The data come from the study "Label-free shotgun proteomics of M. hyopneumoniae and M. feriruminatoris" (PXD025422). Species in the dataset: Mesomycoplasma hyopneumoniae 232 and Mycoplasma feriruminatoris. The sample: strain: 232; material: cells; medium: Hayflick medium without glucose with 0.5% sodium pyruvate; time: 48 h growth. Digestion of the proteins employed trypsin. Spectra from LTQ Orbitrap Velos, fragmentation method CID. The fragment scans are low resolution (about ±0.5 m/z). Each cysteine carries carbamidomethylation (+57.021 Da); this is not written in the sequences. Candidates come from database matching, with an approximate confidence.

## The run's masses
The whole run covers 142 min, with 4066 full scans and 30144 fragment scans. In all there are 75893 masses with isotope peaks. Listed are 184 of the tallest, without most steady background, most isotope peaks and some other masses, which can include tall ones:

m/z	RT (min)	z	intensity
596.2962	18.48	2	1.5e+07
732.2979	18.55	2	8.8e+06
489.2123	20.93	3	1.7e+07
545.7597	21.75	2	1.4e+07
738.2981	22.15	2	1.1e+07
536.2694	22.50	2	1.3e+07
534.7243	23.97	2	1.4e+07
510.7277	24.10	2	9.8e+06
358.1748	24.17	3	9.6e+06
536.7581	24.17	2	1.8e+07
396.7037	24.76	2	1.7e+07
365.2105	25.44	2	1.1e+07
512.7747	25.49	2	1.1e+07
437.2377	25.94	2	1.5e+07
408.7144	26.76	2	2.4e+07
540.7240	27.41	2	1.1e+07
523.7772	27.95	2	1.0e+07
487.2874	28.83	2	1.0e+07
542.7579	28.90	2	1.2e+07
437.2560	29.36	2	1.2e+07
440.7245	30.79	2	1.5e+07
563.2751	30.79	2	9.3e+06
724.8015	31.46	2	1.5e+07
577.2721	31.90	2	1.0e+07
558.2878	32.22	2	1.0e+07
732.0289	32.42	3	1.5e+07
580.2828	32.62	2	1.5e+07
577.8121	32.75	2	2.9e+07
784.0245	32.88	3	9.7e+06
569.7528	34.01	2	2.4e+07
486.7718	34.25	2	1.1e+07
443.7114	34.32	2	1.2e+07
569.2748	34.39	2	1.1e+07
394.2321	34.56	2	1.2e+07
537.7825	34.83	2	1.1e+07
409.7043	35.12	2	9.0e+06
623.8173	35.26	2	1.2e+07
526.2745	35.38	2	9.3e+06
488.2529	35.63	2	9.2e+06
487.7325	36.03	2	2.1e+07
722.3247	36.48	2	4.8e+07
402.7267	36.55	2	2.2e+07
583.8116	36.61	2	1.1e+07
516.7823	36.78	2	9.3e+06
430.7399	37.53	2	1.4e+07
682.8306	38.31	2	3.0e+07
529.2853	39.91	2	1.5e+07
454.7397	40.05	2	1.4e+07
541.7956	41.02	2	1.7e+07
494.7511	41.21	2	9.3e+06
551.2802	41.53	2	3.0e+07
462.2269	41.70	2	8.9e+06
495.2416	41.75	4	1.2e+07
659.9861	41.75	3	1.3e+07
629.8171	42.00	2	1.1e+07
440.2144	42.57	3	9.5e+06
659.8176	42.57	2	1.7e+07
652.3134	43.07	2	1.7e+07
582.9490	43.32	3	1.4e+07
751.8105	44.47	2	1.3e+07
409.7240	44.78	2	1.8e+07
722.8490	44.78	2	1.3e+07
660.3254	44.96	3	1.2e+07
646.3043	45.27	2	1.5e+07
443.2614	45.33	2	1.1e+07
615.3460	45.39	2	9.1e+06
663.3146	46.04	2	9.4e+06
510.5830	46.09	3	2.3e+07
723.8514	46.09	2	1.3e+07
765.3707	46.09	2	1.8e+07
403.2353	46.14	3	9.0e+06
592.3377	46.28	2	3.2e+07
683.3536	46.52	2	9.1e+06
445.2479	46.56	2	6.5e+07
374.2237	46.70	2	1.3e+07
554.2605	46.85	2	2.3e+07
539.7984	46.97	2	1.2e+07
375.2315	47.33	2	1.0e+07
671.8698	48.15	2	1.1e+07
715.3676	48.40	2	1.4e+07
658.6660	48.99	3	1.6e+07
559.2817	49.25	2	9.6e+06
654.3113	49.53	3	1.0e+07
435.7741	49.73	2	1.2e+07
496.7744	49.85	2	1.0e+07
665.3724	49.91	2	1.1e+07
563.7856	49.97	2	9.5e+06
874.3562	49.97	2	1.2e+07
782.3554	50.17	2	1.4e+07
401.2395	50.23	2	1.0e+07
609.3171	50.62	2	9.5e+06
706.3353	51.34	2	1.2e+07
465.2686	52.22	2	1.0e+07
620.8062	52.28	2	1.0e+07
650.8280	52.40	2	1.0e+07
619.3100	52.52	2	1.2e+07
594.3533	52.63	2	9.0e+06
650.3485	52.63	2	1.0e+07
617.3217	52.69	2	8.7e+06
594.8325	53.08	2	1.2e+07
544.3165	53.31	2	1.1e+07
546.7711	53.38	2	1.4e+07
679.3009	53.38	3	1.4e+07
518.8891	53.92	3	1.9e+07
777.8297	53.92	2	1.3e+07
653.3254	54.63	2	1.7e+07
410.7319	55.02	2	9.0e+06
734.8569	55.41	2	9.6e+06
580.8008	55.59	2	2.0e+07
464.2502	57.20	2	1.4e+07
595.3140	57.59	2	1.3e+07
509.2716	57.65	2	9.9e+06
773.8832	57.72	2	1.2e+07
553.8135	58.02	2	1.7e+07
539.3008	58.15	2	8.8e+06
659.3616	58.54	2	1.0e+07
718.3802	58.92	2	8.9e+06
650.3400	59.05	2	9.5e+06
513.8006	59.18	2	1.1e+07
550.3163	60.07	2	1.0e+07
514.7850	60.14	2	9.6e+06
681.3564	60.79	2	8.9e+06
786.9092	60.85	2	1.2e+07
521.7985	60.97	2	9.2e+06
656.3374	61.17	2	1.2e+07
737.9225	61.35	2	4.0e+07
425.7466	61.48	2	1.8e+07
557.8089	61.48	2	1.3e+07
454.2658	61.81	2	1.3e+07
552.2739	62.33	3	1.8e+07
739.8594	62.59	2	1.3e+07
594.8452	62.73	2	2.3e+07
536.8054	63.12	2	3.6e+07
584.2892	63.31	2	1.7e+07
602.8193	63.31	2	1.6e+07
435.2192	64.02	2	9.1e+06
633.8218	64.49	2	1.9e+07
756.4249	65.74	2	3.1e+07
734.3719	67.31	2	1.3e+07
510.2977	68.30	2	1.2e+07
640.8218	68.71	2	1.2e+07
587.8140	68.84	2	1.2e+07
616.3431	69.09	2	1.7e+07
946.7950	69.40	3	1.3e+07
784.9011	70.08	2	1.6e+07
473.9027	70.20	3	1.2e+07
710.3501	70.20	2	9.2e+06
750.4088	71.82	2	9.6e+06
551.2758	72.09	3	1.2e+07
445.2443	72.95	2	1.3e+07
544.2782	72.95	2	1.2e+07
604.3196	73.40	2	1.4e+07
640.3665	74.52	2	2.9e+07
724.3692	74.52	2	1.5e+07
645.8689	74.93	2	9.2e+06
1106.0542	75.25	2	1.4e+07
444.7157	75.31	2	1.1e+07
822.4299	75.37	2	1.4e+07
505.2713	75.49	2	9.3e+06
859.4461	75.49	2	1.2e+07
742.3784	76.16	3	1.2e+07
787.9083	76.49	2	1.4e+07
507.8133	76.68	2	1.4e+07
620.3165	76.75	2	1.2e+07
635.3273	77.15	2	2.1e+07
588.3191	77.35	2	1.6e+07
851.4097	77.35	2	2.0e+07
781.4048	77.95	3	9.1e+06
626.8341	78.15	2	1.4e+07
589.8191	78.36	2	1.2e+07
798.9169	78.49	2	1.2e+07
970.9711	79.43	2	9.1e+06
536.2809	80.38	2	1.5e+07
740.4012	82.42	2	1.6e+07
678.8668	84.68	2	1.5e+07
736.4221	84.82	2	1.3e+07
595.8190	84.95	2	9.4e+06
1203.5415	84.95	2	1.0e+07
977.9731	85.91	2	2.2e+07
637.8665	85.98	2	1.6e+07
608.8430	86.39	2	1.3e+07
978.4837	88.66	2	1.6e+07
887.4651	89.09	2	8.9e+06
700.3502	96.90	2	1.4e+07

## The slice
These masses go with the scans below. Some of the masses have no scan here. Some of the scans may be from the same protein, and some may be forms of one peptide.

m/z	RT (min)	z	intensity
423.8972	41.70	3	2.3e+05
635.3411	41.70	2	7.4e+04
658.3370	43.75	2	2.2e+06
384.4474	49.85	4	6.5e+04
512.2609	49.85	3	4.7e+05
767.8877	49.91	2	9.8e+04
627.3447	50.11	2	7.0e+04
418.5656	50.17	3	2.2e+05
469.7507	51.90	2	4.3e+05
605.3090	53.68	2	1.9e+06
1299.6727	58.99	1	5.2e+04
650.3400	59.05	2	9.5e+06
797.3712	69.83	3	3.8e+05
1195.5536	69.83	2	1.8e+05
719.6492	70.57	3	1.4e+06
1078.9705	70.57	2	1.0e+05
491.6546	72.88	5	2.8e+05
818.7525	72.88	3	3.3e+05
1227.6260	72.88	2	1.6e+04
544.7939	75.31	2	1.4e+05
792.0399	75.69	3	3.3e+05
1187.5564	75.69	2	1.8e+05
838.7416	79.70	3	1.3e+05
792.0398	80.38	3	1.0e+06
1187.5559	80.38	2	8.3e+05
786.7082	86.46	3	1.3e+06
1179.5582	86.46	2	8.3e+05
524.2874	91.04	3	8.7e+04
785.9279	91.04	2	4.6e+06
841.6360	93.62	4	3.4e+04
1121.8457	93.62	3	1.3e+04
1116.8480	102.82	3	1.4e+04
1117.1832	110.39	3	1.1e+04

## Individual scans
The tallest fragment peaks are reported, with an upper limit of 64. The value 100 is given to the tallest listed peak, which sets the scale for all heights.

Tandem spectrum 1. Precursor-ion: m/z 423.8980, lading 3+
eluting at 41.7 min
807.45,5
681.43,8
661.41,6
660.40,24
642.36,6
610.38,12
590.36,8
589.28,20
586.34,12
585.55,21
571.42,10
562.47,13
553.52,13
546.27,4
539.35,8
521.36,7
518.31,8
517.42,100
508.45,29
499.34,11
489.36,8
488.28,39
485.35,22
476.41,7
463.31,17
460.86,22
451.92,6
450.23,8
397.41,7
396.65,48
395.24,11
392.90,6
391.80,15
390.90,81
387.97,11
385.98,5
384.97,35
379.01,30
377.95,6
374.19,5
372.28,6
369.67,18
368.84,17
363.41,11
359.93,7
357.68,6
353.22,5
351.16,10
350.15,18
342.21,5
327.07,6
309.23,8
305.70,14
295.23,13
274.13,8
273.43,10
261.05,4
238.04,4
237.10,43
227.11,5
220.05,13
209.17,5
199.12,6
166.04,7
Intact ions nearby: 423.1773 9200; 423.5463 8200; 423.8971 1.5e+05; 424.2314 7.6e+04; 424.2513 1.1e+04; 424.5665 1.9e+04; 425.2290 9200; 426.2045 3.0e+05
Peptide call: VHIIM[Oxidation]ATGFHK
Match confidence: 0.99
Fragment assignments: 209.17: a2; 237.10: b2; 295.23: y5++; 305.70: b5++; 350.15: b3; 390.90: y10+++; 395.24: y7-H2O++; 460.86: y8++; 463.31: b4; 488.28: y4; 489.36: y4 iso1; 508.45: y9-H2O++; 517.42: y9++; 553.52: b10-H2O++; 562.47: b10++; 589.28: y5; 590.36: y5 iso1; 610.38: b5; 642.36: y6-H2O; 660.40: y6; 661.41: y6 iso1; 681.43: b6; 807.45: y7

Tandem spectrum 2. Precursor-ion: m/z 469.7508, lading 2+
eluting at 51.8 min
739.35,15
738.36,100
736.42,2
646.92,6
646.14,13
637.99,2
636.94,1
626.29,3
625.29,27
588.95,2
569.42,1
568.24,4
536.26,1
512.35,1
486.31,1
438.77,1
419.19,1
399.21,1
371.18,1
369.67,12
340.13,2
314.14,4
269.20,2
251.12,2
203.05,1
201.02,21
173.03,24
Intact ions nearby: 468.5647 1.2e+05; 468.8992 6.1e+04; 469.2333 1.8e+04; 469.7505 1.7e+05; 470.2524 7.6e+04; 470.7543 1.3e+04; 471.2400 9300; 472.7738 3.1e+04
Peptide call: TVLGDIHPS
Match confidence: 0.99
Fragment assignments: 173.03: a2; 201.02: b2; 203.05: y2; 314.14: b3; 340.13: y3; 369.67: y7++; 371.18: b4; 568.24: y5; 569.42: y5 iso1; 625.29: y6; 626.29: y6 iso1; 736.42: b7; 738.36: y7; 739.35: y7 iso1

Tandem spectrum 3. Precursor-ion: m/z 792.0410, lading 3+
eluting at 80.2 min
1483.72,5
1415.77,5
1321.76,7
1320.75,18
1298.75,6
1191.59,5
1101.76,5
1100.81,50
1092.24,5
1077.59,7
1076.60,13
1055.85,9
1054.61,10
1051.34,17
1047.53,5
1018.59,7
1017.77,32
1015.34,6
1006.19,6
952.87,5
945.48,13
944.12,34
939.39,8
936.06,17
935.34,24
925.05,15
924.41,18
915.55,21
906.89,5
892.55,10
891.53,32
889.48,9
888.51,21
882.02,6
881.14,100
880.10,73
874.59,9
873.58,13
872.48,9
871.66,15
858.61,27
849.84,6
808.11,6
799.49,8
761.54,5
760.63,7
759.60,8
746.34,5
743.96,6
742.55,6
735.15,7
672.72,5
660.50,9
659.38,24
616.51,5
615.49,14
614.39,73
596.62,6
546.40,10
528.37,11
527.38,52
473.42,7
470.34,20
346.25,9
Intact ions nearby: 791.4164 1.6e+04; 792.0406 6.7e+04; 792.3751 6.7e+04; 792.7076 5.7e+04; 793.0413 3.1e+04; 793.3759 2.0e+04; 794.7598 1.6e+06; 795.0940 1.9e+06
Peptide call: M[Oxidation]VVAEITQGMDEYNYSGPVVR
Match confidence: 0.99
Fragment assignments: 346.25: b3; 470.34: y4; 527.38: y5; 528.37: y5 iso1; 546.40: b5; 614.39: y6; 615.49: y6 iso1; 659.38: b6; 660.50: b6 iso1; 743.96: y13++; 808.11: y14++; 858.61: y15++; 873.58: y8-H2O; 874.59: y8-H2O iso1; 881.14: b15++; 888.51: b8; 889.48: b8 iso1; 891.53: y8; 892.55: y8 iso1; 924.41: b16++; 944.12: b17-H2O++; 945.48: b9; 952.87: b17++; 1006.19: y18-H2O++; 1051.34: b19++; 1054.61: y9; 1076.60: b10; 1077.59: b10 iso1; 1100.81: b20++; 1191.59: b11; 1298.75: y11; 1320.75: b12; 1321.76: b12 iso1; 1483.72: b13

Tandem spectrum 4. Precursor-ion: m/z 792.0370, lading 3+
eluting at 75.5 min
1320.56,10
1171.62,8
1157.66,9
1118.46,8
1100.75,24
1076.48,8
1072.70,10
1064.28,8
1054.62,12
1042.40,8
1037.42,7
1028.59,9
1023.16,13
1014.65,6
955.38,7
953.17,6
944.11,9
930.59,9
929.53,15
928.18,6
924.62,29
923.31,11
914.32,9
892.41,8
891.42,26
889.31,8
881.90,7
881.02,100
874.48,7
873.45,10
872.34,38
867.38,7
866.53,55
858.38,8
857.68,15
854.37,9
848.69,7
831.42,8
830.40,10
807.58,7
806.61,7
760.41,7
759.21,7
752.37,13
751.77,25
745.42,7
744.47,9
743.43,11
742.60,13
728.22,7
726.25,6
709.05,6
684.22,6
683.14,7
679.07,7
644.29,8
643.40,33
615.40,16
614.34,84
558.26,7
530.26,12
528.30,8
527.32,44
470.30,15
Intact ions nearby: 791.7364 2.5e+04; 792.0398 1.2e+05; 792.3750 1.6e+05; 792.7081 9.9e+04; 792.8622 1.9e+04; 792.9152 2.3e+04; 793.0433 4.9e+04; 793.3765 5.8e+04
Same precursor as scan 3, but 5 min earlier. A modification may sit on another residue here, which would move the fragments between the two sites. Shared peaks include scan 3's b15++, b16++, b20++, y4, y5, y6, y8 and y9.
Peptide call: MVVAEITQGM[Oxidation]DEYNYSGPVVR
Match confidence: 0.99
Fragment assignments: 470.30: y4; 527.32: y5; 528.30: y5 iso1; 530.26: b5; 614.34: y6; 615.40: y6 iso1; 643.40: b6; 644.29: b6 iso1; 742.60: b13++; 751.77: y13++; 760.41: y7-NH3; 854.37: b8-H2O; 866.53: y15++; 872.34: b8 or b15-H2O++; 881.02: b15++; 891.42: y8; 892.41: y8 iso1; 923.31: y16++; 924.62: b16++; 929.53: b9; 930.59: b9 iso1; 944.11: b17-H2O++; 1023.16: y18++; 1037.42: y9-NH3; 1054.62: y9; 1072.70: y19++; 1076.48: b10; 1100.75: b20++; 1320.56: b12

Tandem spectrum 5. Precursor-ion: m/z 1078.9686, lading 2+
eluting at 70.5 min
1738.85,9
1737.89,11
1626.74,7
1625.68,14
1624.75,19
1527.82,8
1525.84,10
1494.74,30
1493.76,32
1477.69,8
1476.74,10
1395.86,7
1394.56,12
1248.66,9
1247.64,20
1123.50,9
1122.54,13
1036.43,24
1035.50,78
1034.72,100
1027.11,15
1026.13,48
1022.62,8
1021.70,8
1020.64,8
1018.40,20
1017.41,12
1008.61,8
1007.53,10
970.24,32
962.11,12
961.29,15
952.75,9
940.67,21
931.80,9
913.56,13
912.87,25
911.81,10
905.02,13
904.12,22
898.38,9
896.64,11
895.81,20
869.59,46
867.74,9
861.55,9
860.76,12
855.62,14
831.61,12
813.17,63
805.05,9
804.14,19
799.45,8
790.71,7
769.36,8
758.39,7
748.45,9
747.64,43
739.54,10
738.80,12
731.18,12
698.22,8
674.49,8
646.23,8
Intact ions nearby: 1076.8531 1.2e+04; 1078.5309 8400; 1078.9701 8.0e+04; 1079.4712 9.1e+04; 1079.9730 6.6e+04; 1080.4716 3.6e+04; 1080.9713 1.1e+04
Peptide call: NYGPEAHEHPDFVMLSNEA
Match confidence: 0.99
Fragment assignments: 646.23: y6-H2O; 747.64: b13++; 769.36: b7; 813.17: b14++; 869.59: b15++; 898.38: b8; 940.67: y17++; 970.24: b17++; 1007.53: y9-H2O or a9; 1017.41: b9-H2O; 1018.40: b9-NH3; 1034.72: b18++; 1122.54: y10; 1123.50: y10 iso1; 1247.64: b11; 1248.66: b11 iso1; 1394.56: b12; 1476.74: b13-NH3; 1477.69: b13-NH3 iso1; 1493.76: b13; 1494.74: b13 iso1; 1525.84: y13; 1624.75: b14; 1625.68: b14 iso1; 1737.89: b15; 1738.85: b15 iso1

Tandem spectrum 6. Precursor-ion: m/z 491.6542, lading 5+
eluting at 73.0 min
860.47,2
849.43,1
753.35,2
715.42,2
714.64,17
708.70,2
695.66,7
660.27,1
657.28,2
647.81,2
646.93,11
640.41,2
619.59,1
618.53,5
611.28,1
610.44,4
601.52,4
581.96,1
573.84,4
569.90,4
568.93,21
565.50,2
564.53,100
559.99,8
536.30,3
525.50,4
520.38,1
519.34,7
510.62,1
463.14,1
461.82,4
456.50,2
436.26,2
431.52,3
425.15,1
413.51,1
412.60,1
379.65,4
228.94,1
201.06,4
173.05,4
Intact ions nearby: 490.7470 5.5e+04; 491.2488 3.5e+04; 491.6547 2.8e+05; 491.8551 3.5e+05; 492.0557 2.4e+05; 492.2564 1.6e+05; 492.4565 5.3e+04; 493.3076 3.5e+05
Peptide call: TVLGDIHPSELGVVDCHDHLIK
Match confidence: 0.99
Fragment assignments: 173.05: a2; 201.06: b2; 461.82: y7++; 519.34: y8++; 525.50: b10++; 568.93: y9++; 610.44: b12++; 618.53: y10++; 646.93: y11++; 714.64: y19+++

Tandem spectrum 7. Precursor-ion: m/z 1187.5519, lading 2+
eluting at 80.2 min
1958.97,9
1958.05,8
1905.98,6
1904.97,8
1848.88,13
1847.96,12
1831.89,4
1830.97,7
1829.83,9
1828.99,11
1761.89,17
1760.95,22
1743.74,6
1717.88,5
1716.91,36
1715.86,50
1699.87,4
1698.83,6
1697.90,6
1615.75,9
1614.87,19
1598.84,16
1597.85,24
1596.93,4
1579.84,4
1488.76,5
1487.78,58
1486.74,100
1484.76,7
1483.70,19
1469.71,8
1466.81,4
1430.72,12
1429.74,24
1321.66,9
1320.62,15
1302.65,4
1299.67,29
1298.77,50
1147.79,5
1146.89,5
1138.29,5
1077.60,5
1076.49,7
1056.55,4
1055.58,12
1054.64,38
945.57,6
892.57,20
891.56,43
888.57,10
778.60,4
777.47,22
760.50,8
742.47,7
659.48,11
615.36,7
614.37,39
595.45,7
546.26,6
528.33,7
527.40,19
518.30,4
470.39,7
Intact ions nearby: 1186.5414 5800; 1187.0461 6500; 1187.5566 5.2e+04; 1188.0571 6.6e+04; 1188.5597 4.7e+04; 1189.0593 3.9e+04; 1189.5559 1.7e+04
The same neutral mass as scan 4, in a different charge state, but 5 min later. A modification may sit on another residue here, which would move the fragments between the two sites. Recurring here: scan 4's b10, b12, y4, y5, y6, y8 and y9.
Peptide call: M[Oxidation]VVAEITQGMDEYNYSGPVVR
Match confidence: 0.99
Fragment assignments: 470.39: y4; 518.30: a5; 527.40: y5; 546.26: b5; 614.37: y6; 615.36: y6 iso1; 659.48: b6; 742.47: b7-H2O; 760.50: b7; 777.47: y7; 778.60: y7 iso1; 888.57: b8; 891.56: y8; 892.57: y8 iso1; 945.57: b9; 1054.64: y9; 1055.58: y9 iso1; 1076.49: b10; 1077.60: b10 iso1; 1298.77: y11; 1299.67: y11 iso1; 1302.65: b12-H2O; 1320.62: b12; 1321.66: b12 iso1; 1429.74: y12; 1430.72: y12 iso1; 1466.81: b13-NH3; 1469.71: y13-NH3; 1483.70: b13; 1484.76: b13 iso1; 1486.74: y13; 1487.78: y13 iso1; 1579.84: b14-H2O; 1596.93: y14-H2O; 1597.85: b14; 1598.84: b14 iso1; 1614.87: y14; 1615.75: y14 iso1; 1697.90: y15-H2O; 1715.86: y15; 1716.91: y15 iso1; 1743.74: b15-NH3; 1760.95: b15; 1761.89: b15 iso1; 1828.99: y16; 1847.96: b16; 1848.88: b16 iso1; 1904.97: b17; 1905.98: b17 iso1; 1958.05: y17; 1958.97: y17 iso1

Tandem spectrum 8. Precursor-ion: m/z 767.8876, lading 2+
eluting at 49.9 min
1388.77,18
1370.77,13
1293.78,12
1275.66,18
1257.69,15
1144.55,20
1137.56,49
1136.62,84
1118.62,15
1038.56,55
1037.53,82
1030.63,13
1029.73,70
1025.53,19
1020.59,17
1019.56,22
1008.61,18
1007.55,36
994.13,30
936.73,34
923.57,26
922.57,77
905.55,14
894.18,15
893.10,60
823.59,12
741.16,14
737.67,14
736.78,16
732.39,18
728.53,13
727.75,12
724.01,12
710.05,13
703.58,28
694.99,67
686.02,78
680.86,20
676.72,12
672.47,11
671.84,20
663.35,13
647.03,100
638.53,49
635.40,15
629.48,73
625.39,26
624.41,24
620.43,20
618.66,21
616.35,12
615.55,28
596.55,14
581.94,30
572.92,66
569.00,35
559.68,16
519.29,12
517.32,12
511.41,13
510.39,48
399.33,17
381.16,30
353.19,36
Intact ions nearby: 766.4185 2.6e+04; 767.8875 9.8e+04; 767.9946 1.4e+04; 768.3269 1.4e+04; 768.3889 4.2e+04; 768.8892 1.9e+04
Compared with scan 6, this peptide measures about 919.47 Da lighter. Shared peaks include scan 6's y8++, y9++ and y11++.
Peptide call: ELGVVDCHDHLIK
Match confidence: 0.99
Fragment assignments: 381.16: b4-H2O; 399.33: b4; 510.39: y4; 511.41: y4 iso1; 519.29: y8++; 569.00: y9++; 581.94: b10++; 625.39: y5; 638.53: b11++; 647.03: y11++; 694.99: b12++; 703.58: y12++; 922.57: y7; 923.57: y7 iso1; 1019.56: y8-H2O; 1020.59: y8-H2O iso1; 1025.53: b9; 1037.53: y8; 1038.56: y8 iso1; 1118.62: y9-H2O; 1136.62: y9; 1137.56: y9 iso1; 1144.55: b10-H2O; 1257.69: b11-H2O; 1275.66: b11; 1370.77: b12-H2O; 1388.77: b12 or y12-NH3

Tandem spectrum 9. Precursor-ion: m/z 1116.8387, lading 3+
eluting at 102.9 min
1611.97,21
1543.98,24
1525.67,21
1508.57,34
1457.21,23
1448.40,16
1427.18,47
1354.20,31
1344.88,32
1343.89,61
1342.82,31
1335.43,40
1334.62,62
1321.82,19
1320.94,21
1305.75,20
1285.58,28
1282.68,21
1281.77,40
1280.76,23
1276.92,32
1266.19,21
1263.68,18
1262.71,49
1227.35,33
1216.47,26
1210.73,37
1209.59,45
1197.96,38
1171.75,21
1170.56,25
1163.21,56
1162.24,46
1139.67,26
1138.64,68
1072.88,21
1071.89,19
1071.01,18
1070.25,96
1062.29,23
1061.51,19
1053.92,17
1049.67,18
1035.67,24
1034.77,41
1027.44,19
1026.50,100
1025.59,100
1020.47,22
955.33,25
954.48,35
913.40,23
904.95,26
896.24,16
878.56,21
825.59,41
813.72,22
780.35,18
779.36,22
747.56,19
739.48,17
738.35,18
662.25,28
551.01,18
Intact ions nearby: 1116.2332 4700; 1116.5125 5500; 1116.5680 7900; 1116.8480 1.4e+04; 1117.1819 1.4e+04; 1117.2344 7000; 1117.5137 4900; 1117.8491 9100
Peptide call: NYGPEAHEHPDFVMLSN[Deamidated]EAAIAESLEYASR
Match confidence: 0.30
Could also be: N[Deamidated]YGPEAHEHPDFVMLSNEAAIAESLEYASR [0.30]
Fragment assignments, assuming the first: 738.35: y6; 747.56: b13++; 825.59: y7; 913.40: b16++; 954.48: y8; 955.33: y8 iso1; 1025.59: y9; 1034.77: b18++; 1061.51: b19-H2O++; 1138.64: y10; 1139.67: y10 iso1; 1197.96: b22++; 1209.59: y11; 1210.73: y11 iso1; 1262.71: b23++; 1280.76: y12; 1427.18: b26++; 1508.57: b27++

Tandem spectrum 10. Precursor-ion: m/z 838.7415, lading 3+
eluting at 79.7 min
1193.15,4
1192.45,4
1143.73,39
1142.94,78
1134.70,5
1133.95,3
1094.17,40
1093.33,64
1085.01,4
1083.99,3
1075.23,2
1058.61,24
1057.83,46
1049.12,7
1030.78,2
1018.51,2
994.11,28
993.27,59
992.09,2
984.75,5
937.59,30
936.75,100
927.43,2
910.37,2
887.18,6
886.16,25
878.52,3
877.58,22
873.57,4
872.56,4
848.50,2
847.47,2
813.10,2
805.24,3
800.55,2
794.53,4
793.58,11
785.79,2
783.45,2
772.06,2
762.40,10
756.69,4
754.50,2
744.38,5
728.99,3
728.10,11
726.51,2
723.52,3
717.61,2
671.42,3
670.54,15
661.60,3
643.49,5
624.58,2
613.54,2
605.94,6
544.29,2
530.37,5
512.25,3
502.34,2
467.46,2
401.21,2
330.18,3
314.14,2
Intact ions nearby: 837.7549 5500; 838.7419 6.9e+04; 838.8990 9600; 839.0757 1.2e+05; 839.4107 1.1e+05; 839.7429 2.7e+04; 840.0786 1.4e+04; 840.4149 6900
Against scan 4, this peptide measures about 140.11 Da heavier. Recurring here: that scan's b5 and b6. Moved by the same mass, divided by the ion's charge: that scan's y15++ to 936.75 (y16++ here), y16++ to 993.27 (y17++ here), y18++ to 1093.33 (y19++ here), y19++ to 1142.94 (y20++ here).
Peptide call: MVVAEITQGMDEYNYSGPVVRR
Match confidence: 0.99
Fragment assignments: 330.18: b3; 401.21: b4; 530.37: b5; 605.94: y10++; 643.49: b6; 670.54: y11++; 726.51: b7-H2O; 728.10: y12++; 744.38: b7; 762.40: y20+++; 793.58: y13++; 872.56: b8; 886.16: y15++; 936.75: y16++; 993.27: y17++; 1057.83: y18++; 1093.33: y19++; 1142.94: y20++

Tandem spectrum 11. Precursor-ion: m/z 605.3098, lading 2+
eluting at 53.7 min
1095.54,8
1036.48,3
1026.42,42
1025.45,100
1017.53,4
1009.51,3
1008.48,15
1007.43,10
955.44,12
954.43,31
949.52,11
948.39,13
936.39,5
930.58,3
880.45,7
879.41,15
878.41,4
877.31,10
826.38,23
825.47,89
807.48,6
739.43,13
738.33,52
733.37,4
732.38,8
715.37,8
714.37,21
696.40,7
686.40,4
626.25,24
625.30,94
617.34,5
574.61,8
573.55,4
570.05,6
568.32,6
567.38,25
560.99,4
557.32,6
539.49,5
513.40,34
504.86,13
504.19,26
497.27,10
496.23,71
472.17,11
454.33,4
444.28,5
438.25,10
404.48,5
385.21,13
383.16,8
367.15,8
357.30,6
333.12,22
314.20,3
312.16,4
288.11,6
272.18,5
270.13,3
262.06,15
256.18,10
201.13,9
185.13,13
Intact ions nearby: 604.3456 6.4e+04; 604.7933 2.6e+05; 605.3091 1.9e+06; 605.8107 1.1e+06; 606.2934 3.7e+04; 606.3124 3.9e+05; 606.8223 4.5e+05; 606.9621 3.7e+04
Peptide call: AIAESLEYASR
Match confidence: 0.99
Fragment assignments: 185.13: b2; 256.18: b3; 262.06: y2; 333.12: y3; 357.30: a4; 367.15: b4-H2O; 385.21: b4; 444.28: a5; 454.33: b5-H2O; 472.17: b5; 496.23: y4; 497.27: y4 iso1; 504.19: y9-H2O++; 513.40: y9++; 557.32: a6; 567.38: b6-H2O; 625.30: y5; 626.25: y5 iso1; 686.40: a7; 696.40: b7-H2O; 714.37: b7; 715.37: b7 iso1; 738.33: y6; 739.43: y6 iso1; 807.48: y7-H2O; 825.47: y7; 826.38: y7 iso1; 877.31: b8; 878.41: b8 iso1; 930.58: b9-H2O; 936.39: y8-H2O; 948.39: b9; 954.43: y8; 955.44: y8 iso1; 1007.43: y9-H2O; 1008.48: y9-NH3; 1009.51: y9-NH3 iso1; 1017.53: b10-H2O; 1025.45: y9; 1026.42: y9 iso1

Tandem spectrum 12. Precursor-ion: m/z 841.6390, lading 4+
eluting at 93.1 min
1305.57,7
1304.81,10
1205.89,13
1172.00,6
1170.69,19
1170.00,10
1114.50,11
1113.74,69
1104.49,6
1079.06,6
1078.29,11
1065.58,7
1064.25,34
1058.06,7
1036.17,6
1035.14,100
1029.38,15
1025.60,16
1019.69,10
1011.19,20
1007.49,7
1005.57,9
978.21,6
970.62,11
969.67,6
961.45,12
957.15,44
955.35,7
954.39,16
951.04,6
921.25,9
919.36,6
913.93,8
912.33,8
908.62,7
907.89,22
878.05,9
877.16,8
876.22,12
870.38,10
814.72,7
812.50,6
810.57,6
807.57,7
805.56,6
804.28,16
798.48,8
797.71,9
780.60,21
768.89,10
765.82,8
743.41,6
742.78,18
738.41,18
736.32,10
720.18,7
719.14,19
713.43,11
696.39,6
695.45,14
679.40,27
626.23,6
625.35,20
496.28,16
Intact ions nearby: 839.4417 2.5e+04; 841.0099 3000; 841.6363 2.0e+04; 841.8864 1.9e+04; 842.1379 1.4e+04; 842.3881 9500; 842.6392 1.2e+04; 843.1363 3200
Compared with scan 11, the neutral mass is about 2153.92 Da heavier. Shared peaks include that scan's y4, y5, y6, y8 and y9.
Peptide call: NYGPEAHEHPDFVM[Oxidation]LSNEAAIAESLEYASR
Match confidence: 0.98
Fragment assignments: 496.28: y4; 625.35: y5; 626.23: y5 iso1; 695.45: b18+++; 719.14: b19+++; 738.41: y6; 742.78: b20+++; 780.60: b21+++; 804.28: b22+++; 807.57: y7-H2O; 876.22: b24+++; 913.93: b25+++; 921.25: b16++; 954.39: y8; 955.35: y8 iso1; 957.15: b26+++; 1025.60: y9; 1035.14: b28+++; 1064.25: b29+++; 1113.74: b20++; 1170.00: b21++; 1205.89: b22++; 1304.81: b24-H2O++

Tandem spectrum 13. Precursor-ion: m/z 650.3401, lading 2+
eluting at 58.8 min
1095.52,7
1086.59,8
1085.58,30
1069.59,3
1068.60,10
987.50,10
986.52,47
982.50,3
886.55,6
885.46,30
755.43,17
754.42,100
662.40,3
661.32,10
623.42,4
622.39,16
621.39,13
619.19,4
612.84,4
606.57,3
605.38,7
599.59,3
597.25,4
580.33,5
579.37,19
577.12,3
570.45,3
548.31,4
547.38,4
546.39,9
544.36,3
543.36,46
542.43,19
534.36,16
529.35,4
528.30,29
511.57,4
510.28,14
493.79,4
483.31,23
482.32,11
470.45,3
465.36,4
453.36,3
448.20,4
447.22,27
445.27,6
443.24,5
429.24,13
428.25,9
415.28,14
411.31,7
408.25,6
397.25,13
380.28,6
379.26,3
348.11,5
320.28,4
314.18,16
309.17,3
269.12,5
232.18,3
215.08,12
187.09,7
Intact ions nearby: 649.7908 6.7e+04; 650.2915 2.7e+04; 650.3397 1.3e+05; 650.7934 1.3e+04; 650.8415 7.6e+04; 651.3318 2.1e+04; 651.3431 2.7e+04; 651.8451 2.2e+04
Peptide call: TIVTMDPPNVGR
Match confidence: 0.99
Fragment assignments: 187.09: a2; 215.08: b2; 232.18: y2; 314.18: b3 or y3-NH3; 320.28: y6++; 397.25: b4-H2O; 415.28: b4; 428.25: y4-NH3; 443.24: y8++; 445.27: y4; 493.79: y9++; 528.30: b5-H2O; 529.35: b5-H2O iso1; 534.36: y10-H2O++; 542.43: y5; 543.36: y10++; 546.39: b5; 547.38: b5 iso1; 621.39: y6-H2O; 622.39: y6-NH3; 623.42: y6-NH3 iso1; 661.32: b6; 662.40: b6 iso1; 754.42: y7; 755.43: y7 iso1; 885.46: y8; 886.55: y8 iso1; 986.52: y9; 987.50: y9 iso1; 1068.60: b10; 1069.59: b10 iso1; 1085.58: y10; 1086.59: y10 iso1

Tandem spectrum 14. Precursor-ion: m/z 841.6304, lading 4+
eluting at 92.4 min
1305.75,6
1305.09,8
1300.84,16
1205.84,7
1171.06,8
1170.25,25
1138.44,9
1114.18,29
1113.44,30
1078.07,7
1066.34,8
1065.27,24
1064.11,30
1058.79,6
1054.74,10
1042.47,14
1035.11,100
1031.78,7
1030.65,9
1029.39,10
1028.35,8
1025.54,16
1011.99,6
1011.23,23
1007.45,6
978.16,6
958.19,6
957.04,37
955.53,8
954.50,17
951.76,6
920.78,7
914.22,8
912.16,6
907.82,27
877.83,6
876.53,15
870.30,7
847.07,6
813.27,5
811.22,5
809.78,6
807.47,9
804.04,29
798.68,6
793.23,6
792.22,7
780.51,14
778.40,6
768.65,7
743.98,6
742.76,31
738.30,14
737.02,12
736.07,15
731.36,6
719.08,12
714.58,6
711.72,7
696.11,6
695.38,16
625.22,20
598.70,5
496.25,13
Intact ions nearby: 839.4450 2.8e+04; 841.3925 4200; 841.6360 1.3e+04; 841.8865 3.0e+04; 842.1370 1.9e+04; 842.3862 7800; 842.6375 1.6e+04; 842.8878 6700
Same precursor as scan 12. Shared peaks include that scan's b26+++, b28+++, b29+++, y4, y5, y6, y8 and y9.
Peptide call: NYGPEAHEHPDFVM[Oxidation]LSNEAAIAESLEYASR
Match confidence: 0.90
Fragment assignments: 496.25: y4; 625.22: y5; 695.38: b18+++; 719.08: b19+++; 738.30: y6; 742.76: b20+++; 780.51: b21+++; 920.78: b16++; 954.50: y8; 955.53: y8 iso1; 957.04: b26+++; 1011.23: b27+++; 1025.54: y9; 1035.11: b28+++; 1042.47: b18++; 1064.11: b29+++; 1113.44: b20++; 1138.44: y10; 1170.25: b21++

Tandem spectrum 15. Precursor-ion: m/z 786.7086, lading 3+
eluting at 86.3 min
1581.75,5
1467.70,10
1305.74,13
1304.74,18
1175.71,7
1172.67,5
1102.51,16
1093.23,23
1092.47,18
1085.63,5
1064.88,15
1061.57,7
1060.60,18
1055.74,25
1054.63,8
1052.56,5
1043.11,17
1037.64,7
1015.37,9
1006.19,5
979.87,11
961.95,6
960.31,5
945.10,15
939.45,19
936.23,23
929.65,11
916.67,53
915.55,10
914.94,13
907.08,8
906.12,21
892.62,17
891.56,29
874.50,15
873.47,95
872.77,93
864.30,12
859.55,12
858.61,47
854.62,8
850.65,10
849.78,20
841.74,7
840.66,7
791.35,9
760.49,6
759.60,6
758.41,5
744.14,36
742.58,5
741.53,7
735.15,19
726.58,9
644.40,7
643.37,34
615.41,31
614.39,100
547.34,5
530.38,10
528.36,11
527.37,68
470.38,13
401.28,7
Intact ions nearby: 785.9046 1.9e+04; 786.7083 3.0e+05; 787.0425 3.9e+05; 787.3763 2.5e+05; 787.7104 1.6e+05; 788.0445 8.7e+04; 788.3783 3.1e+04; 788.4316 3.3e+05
Relative to scan 4, this peptide measures about 15.99 Da lighter. The peaks in common include scan 4's b5, b6, b9, y4, y5, y6, y8 and y9. Shifted by that mass, divided by the ion's charge: scan 4's b10 to 1060.60, b12 to 1304.74, b15++ to 872.77, b16++ to 916.67, b20++ to 1092.47.
Peptide call: MVVAEITQGMDEYNYSGPVVR
Match confidence: 0.99
Fragment assignments: 401.28: b4; 470.38: y4; 527.37: y5; 528.36: y5 iso1; 530.38: b5; 614.39: y6; 615.41: y6 iso1; 643.37: b6; 644.40: b6 iso1; 744.14: y13++; 759.60: y7-H2O; 791.35: b14++; 854.62: b8-H2O; 858.61: y15++; 872.77: b15++; 891.56: y8; 892.62: y8 iso1; 906.12: y16-H2O++; 914.94: y16++; 916.67: b16++; 929.65: b9; 936.23: b17-H2O++; 945.10: b17++; 979.87: y17++; 1006.19: y18-H2O++; 1015.37: y18++; 1037.64: y9-NH3; 1043.11: b19++; 1054.63: y9; 1055.74: y19-H2O++; 1060.60: b10; 1061.57: b10 iso1; 1064.88: y19++; 1092.47: b20++; 1175.71: b11; 1304.74: b12; 1305.74: b12 iso1; 1467.70: b13; 1581.75: b14

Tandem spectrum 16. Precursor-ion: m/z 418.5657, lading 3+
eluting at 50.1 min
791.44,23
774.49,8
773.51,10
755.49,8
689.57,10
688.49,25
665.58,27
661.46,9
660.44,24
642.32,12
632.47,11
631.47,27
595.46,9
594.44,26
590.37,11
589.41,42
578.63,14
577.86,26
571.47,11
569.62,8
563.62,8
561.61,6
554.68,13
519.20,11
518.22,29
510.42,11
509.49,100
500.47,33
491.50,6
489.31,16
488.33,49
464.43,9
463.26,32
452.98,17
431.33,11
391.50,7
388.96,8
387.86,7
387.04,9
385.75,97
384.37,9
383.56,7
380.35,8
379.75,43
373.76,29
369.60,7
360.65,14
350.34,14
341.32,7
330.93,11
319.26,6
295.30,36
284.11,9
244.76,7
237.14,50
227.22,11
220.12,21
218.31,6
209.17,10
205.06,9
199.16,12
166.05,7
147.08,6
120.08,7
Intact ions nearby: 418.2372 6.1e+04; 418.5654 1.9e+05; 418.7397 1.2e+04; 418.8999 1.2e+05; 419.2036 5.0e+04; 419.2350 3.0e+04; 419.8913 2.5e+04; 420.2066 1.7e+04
Relative to scan 1, the neutral mass is about 16.00 Da lighter. Recurring here: that scan's b2, b3, b4, y4, y5, y5++ and y6. Moved by the same mass, divided by the ion's charge: that scan's b5 to 594.44, b6 to 665.58, b10++ to 554.68, y7 to 791.44, y8++ to 452.98.
Peptide call: VHIIMATGFHK
Match confidence: 0.99
Fragment assignments: 120.08: Imm-F; 147.08: y1; 209.17: a2; 237.14: b2; 244.76: y4++; 284.11: y2; 295.30: y5++; 330.93: y6++; 350.34: b3; 385.75: y10+++; 431.33: y3; 452.98: y8++; 463.26: b4; 464.43: b4 iso1; 488.33: y4; 489.31: y4 iso1; 500.47: y9-H2O++; 509.49: y9++; 554.68: b10++; 577.86: y10++; 589.41: y5; 590.37: y5 iso1; 594.44: b5; 595.46: b5 iso1; 660.44: y6; 661.46: y6 iso1; 665.58: b6; 791.44: y7

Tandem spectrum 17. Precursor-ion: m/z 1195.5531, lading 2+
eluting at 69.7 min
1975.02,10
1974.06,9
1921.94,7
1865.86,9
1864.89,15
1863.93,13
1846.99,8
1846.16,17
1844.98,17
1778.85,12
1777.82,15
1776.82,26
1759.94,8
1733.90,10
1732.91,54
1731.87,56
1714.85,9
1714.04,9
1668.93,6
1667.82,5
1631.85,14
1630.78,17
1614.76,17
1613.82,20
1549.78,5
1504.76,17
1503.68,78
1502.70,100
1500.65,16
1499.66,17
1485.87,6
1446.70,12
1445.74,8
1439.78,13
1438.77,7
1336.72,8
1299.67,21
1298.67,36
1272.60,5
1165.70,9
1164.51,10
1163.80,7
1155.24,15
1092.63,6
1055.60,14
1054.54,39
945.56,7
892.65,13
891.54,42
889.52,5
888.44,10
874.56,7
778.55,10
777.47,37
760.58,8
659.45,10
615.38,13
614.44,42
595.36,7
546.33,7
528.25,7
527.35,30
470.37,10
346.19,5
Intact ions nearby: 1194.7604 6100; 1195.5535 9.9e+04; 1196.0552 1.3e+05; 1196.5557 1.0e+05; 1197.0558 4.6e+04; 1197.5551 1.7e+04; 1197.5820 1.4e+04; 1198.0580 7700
Compared with scan 3, the neutral mass is about 15.99 Da heavier. The peaks in common include that scan's b8, b9, y4, y5, y6, y8, y9 and y11. Moved by the same mass: that scan's b10 to 1092.63, b12 to 1336.72, b13 to 1499.66.
Peptide call: M[Oxidation]VVAEITQGM[Oxidation]DEYNYSGPVVR
Match confidence: 0.99
Fragment assignments: 346.19: b3; 470.37: y4; 527.35: y5; 546.33: b5; 614.44: y6; 615.38: y6 iso1; 659.45: b6; 760.58: b7; 777.47: y7; 778.55: y7 iso1; 874.56: y8-NH3; 888.44: b8; 889.52: b8 iso1; 891.54: y8; 892.65: y8 iso1; 945.56: b9; 1054.54: y9; 1055.60: y9 iso1; 1092.63: b10; 1298.67: y11; 1299.67: y11 iso1; 1336.72: b12; 1445.74: y12; 1499.66: b13; 1500.65: b13 iso1; 1502.70: y13; 1503.68: y13 iso1; 1613.82: b14; 1614.76: b14 iso1; 1630.78: y14; 1631.85: y14 iso1; 1731.87: y15; 1732.91: y15 iso1; 1759.94: b15-NH3; 1776.82: b15; 1777.82: b15 iso1; 1844.98: y16; 1846.16: y16 iso1; 1863.93: b16; 1864.89: b16 iso1; 1974.06: y17; 1975.02: y17 iso1

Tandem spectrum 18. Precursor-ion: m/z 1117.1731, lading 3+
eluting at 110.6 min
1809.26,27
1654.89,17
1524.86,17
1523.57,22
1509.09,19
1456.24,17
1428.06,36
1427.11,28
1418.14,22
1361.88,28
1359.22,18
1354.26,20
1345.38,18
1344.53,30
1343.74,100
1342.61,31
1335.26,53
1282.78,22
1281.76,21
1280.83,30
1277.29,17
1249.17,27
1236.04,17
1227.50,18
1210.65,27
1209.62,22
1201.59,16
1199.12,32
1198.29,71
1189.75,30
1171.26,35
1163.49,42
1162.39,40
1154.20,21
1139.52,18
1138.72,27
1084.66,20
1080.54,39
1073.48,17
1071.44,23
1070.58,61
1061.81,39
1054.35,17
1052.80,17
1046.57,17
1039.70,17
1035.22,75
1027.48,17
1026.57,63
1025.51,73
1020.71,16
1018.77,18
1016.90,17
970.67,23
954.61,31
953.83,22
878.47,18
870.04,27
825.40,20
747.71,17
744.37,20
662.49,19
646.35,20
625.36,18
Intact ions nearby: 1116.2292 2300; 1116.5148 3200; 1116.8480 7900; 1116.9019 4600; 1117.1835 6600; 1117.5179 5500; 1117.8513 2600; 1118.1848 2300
Peptide call: N[Deamidated]YGPEAHEHPDFVMLSNEAAIAESLEYASR selected as M+1
Match confidence: 0.40
Could also be: NYGPEAHEHPDFVMLSN[Deamidated]EAAIAESLEYASR selected as M+1 [0.25]; N[Deamidated]YGPEAHEHPDFVMLSN[Deamidated]EAAIAESLEYASR [0.15]
Fragment assignments, assuming the first: 625.36: y5; 825.40: y7; 870.04: b15++; 954.61: y8; 970.67: b17++; 1025.51: y9; 1035.22: b18++; 1061.81: b19-H2O++; 1070.58: b19++; 1138.72: y10; 1162.39: b21++; 1198.29: b22++; 1209.62: y11; 1280.83: y12; 1281.76: y12 iso1; 1427.11: b26++; 1509.09: b27++

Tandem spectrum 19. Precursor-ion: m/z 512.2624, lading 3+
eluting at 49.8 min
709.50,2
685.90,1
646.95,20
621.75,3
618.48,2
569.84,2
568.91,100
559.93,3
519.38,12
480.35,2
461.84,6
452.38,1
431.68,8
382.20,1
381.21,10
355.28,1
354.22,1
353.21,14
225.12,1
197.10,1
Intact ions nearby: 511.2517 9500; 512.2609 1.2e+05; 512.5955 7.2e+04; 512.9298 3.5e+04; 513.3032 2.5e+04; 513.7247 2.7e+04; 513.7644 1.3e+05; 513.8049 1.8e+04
The same neutral mass as scan 8, at another charge and at about the same time. Recurring here: scan 8's y8++, y9++ and y11++.
Peptide call: ELGVVDCHDHLIK
Match confidence: 0.99
Fragment assignments: 381.21: b4-H2O; 382.20: b4-H2O iso1; 431.68: y11+++; 461.84: y7++; 480.35: b5-H2O; 519.38: y8++; 559.93: y9-H2O++; 568.91: y9++; 618.48: y10++; 646.95: y11++

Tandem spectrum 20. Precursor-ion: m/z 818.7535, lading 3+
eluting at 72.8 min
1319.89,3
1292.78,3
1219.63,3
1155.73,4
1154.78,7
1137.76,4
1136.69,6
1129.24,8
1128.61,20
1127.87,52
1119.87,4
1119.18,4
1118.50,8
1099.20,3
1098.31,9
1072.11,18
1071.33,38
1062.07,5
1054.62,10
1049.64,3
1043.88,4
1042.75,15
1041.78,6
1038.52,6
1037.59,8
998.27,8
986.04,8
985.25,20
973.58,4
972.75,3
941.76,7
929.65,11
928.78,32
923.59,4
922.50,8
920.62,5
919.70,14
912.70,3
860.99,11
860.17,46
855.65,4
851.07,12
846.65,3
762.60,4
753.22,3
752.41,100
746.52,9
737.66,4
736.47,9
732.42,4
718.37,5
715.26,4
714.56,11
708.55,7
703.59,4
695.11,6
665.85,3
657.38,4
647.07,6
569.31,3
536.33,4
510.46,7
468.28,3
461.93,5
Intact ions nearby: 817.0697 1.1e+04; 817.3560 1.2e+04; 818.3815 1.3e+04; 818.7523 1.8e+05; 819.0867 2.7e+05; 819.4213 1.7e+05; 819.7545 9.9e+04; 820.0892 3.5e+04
Against scan 8, the neutral mass is about 919.48 Da heavier. Recurring here: that scan's y4, y7, y8, y9, y11++ and y12++. Shifted by that mass, divided by the ion's charge: scan 8's b10++ to 1041.78 (b19++ here), b11++ to 1098.31 (b20++ here), b12++ to 1154.78 (b21++ here).
Peptide call: TVLGDIHPSELGVVDCHDHLIK
Match confidence: 0.99
Fragment assignments: 468.28: b5-H2O; 510.46: y4; 647.07: y11++; 703.59: y12++; 714.56: y19+++; 736.47: b7; 737.66: b7 iso1; 752.41: y20+++; 762.60: y6; 851.07: y15-H2O++; 860.17: y15++; 919.70: y16-H2O++; 922.50: y7; 923.59: y7 iso1; 928.78: y16++; 985.25: y17++; 1037.59: y8; 1038.52: y8 iso1; 1041.78: b19++; 1042.75: y18++; 1049.64: b10; 1071.33: y19++; 1098.31: b20++; 1118.50: y9-H2O or y20-H2O++; 1127.87: y20++; 1136.69: y9; 1137.76: y9 iso1; 1154.78: b21++; 1219.63: b12; 1292.78: y11

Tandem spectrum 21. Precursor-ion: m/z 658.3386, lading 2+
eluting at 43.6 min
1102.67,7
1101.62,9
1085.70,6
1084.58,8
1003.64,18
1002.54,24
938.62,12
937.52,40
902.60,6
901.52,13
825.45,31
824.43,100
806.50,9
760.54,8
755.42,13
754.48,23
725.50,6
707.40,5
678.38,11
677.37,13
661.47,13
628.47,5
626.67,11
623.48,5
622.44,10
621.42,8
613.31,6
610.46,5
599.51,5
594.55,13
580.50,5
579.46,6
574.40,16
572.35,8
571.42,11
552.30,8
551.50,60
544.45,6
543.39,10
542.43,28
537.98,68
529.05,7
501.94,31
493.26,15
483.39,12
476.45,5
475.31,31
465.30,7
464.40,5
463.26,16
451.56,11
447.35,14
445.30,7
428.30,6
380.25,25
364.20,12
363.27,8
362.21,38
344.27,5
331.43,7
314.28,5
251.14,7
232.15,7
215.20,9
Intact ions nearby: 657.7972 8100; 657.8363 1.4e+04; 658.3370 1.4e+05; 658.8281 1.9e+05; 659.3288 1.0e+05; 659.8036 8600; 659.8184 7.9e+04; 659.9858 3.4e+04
Compared with scan 13, this peptide measures about 16.00 Da heavier. Shared peaks include that scan's b2, y2, y4, y5 and y7. Moved by the same mass, divided by the ion's charge: that scan's b6 to 677.37, y8 to 901.52, y8++ to 451.56, y9 to 1002.54, y9++ to 501.94.
Peptide call: TIVTM[Oxidation]DPPNVGR
Match confidence: 0.99
Fragment assignments: 215.20: b2; 232.15: y2; 331.43: y3; 428.30: y4-NH3; 445.30: y4; 451.56: y8++; 501.94: y9++; 542.43: y5; 543.39: y5 iso1; 551.50: y10++; 621.42: y6-H2O; 622.44: y6-NH3; 623.48: y6-NH3 iso1; 677.37: b6; 754.48: y7; 755.42: y7 iso1; 901.52: y8; 902.60: y8 iso1; 1002.54: y9; 1003.64: y9 iso1; 1101.62: y10; 1102.67: y10 iso1

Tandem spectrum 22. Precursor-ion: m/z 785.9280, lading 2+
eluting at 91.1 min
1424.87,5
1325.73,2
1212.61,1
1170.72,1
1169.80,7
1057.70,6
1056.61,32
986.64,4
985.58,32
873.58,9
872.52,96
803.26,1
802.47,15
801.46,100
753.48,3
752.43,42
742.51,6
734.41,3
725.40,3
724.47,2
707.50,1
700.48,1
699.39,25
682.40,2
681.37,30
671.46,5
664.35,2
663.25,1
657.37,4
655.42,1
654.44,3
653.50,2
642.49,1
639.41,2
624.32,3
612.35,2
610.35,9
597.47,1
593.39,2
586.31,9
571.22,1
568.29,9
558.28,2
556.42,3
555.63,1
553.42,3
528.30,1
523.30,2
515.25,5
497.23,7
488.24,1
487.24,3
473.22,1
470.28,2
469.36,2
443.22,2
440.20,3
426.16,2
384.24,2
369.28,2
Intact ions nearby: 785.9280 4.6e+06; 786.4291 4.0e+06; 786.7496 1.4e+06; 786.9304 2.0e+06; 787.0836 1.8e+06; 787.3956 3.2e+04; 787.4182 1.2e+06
Peptide call: GASWLALAPTDEIVK
Match confidence: 0.99
Fragment assignments: 487.24: a5; 497.23: b5-H2O; 515.25: b5; 558.28: a6; 568.29: b6-H2O; 586.31: b6; 671.46: a7; 681.37: b7-H2O; 682.40: b7-H2O iso1; 699.39: b7; 700.48: b7 iso1; 742.51: a8; 752.43: b8-H2O; 753.48: b8-H2O iso1; 801.46: y7; 802.47: y7 iso1; 872.52: y8; 873.58: y8 iso1; 985.58: y9; 986.64: y9 iso1; 1056.61: y10; 1057.70: y10 iso1; 1169.80: y11; 1170.72: y11 iso1; 1212.61: b12; 1325.73: b13

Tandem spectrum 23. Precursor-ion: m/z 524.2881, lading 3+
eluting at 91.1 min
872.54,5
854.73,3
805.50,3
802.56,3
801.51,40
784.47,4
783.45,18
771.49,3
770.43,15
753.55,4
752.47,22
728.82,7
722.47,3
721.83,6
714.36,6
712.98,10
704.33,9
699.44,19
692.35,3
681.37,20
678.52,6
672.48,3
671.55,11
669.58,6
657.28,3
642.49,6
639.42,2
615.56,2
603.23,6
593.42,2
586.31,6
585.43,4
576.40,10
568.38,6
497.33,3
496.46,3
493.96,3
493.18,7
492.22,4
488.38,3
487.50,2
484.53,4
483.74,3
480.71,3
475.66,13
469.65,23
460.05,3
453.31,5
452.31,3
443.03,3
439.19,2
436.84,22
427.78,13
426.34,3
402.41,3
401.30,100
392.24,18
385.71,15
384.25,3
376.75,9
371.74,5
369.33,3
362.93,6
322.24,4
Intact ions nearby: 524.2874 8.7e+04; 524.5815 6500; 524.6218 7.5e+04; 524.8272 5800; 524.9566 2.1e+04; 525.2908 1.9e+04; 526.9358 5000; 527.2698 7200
The same neutral mass as scan 22, at another charge and at about the same time. The peaks in common include that scan's b7, y7 and y8.
Peptide call: GASWLALAPTDEIVK
Match confidence: 0.99
Fragment assignments: 376.75: b8-H2O++; 385.71: b8++; 392.24: y7-H2O++; 401.30: y7++; 427.78: y8-H2O++; 436.84: y8++; 488.38: y4; 576.40: y11-H2O++; 681.37: b7-H2O; 699.44: b7; 704.33: y6; 712.98: b14++ or y13-H2O++; 752.47: b8-H2O; 753.55: b8-H2O iso1; 770.43: b8; 771.49: b8 iso1; 783.45: y7-H2O; 784.47: y7-H2O iso1; 801.51: y7; 802.56: y7 iso1; 872.54: y8

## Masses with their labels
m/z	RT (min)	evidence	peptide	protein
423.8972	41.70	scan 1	VHIIM[Oxidation]ATGFHK	mhp389
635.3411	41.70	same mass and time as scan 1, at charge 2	VHIIM[Oxidation]ATGFHK	mhp389
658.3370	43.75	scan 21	TIVTM[Oxidation]DPPNVGR	mhp389
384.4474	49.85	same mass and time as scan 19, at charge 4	ELGVVDCHDHLIK	mhp389
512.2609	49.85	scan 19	ELGVVDCHDHLIK	mhp389
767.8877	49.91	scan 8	ELGVVDCHDHLIK	mhp389
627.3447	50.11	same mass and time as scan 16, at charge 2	VHIIMATGFHK	mhp389
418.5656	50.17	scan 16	VHIIMATGFHK	mhp389
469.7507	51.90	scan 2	TVLGDIHPS	mhp389
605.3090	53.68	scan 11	AIAESLEYASR	mhp389
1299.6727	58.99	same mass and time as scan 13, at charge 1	TIVTMDPPNVGR	mhp389
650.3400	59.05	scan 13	TIVTMDPPNVGR	mhp389
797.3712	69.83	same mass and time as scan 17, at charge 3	M[Oxidation]VVAEITQGM[Oxidation]DEYNYSGPVVR	mhp389
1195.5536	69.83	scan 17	M[Oxidation]VVAEITQGM[Oxidation]DEYNYSGPVVR	mhp389
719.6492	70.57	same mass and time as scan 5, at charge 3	NYGPEAHEHPDFVMLSNEA	mhp389
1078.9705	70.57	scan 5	NYGPEAHEHPDFVMLSNEA	mhp389
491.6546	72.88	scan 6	TVLGDIHPSELGVVDCHDHLIK	mhp389
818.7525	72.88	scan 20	TVLGDIHPSELGVVDCHDHLIK	mhp389
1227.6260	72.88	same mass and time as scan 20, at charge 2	TVLGDIHPSELGVVDCHDHLIK	mhp389
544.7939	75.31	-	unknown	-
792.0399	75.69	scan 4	MVVAEITQGM[Oxidation]DEYNYSGPVVR	mhp389
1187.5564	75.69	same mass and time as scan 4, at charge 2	MVVAEITQGM[Oxidation]DEYNYSGPVVR	mhp389
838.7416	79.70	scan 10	MVVAEITQGMDEYNYSGPVVRR	mhp389
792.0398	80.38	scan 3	M[Oxidation]VVAEITQGMDEYNYSGPVVR	mhp389
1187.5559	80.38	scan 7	M[Oxidation]VVAEITQGMDEYNYSGPVVR	mhp389
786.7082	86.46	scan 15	MVVAEITQGMDEYNYSGPVVR	mhp389
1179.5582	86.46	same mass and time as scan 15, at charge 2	MVVAEITQGMDEYNYSGPVVR	mhp389
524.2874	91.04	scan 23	GASWLALAPTDEIVK	mhp389
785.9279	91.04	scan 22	GASWLALAPTDEIVK	mhp389
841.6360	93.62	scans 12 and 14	NYGPEAHEHPDFVM[Oxidation]LSNEAAIAESLEYASR	mhp389
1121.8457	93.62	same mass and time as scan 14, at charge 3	NYGPEAHEHPDFVM[Oxidation]LSNEAAIAESLEYASR	mhp389
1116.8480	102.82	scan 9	NYGPEAHEHPDFVMLSN[Deamidated]EAAIAESLEYASR (only a guess)	mhp389, if the peptide is right
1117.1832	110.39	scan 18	N[Deamidated]YGPEAHEHPDFVMLSNEAAIAESLEYASR selected as M+1 (uncertain)	mhp389

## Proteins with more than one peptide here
- Scans 1, 2, 3, 4, 5, 6, 7, 8, 10, 11, 12, 13, 14, 15, 16, 17, 18, 19, 20, 21, 22 and 23: 11 peptides of Phosphotriesterase-related protein (mhp389, Q600R5, Mesomycoplasma hyopneumoniae). These scans cover residues 7-58, 62-73, 89-99 and 106-142 of its 350 residues. Scan 9 may belong here too.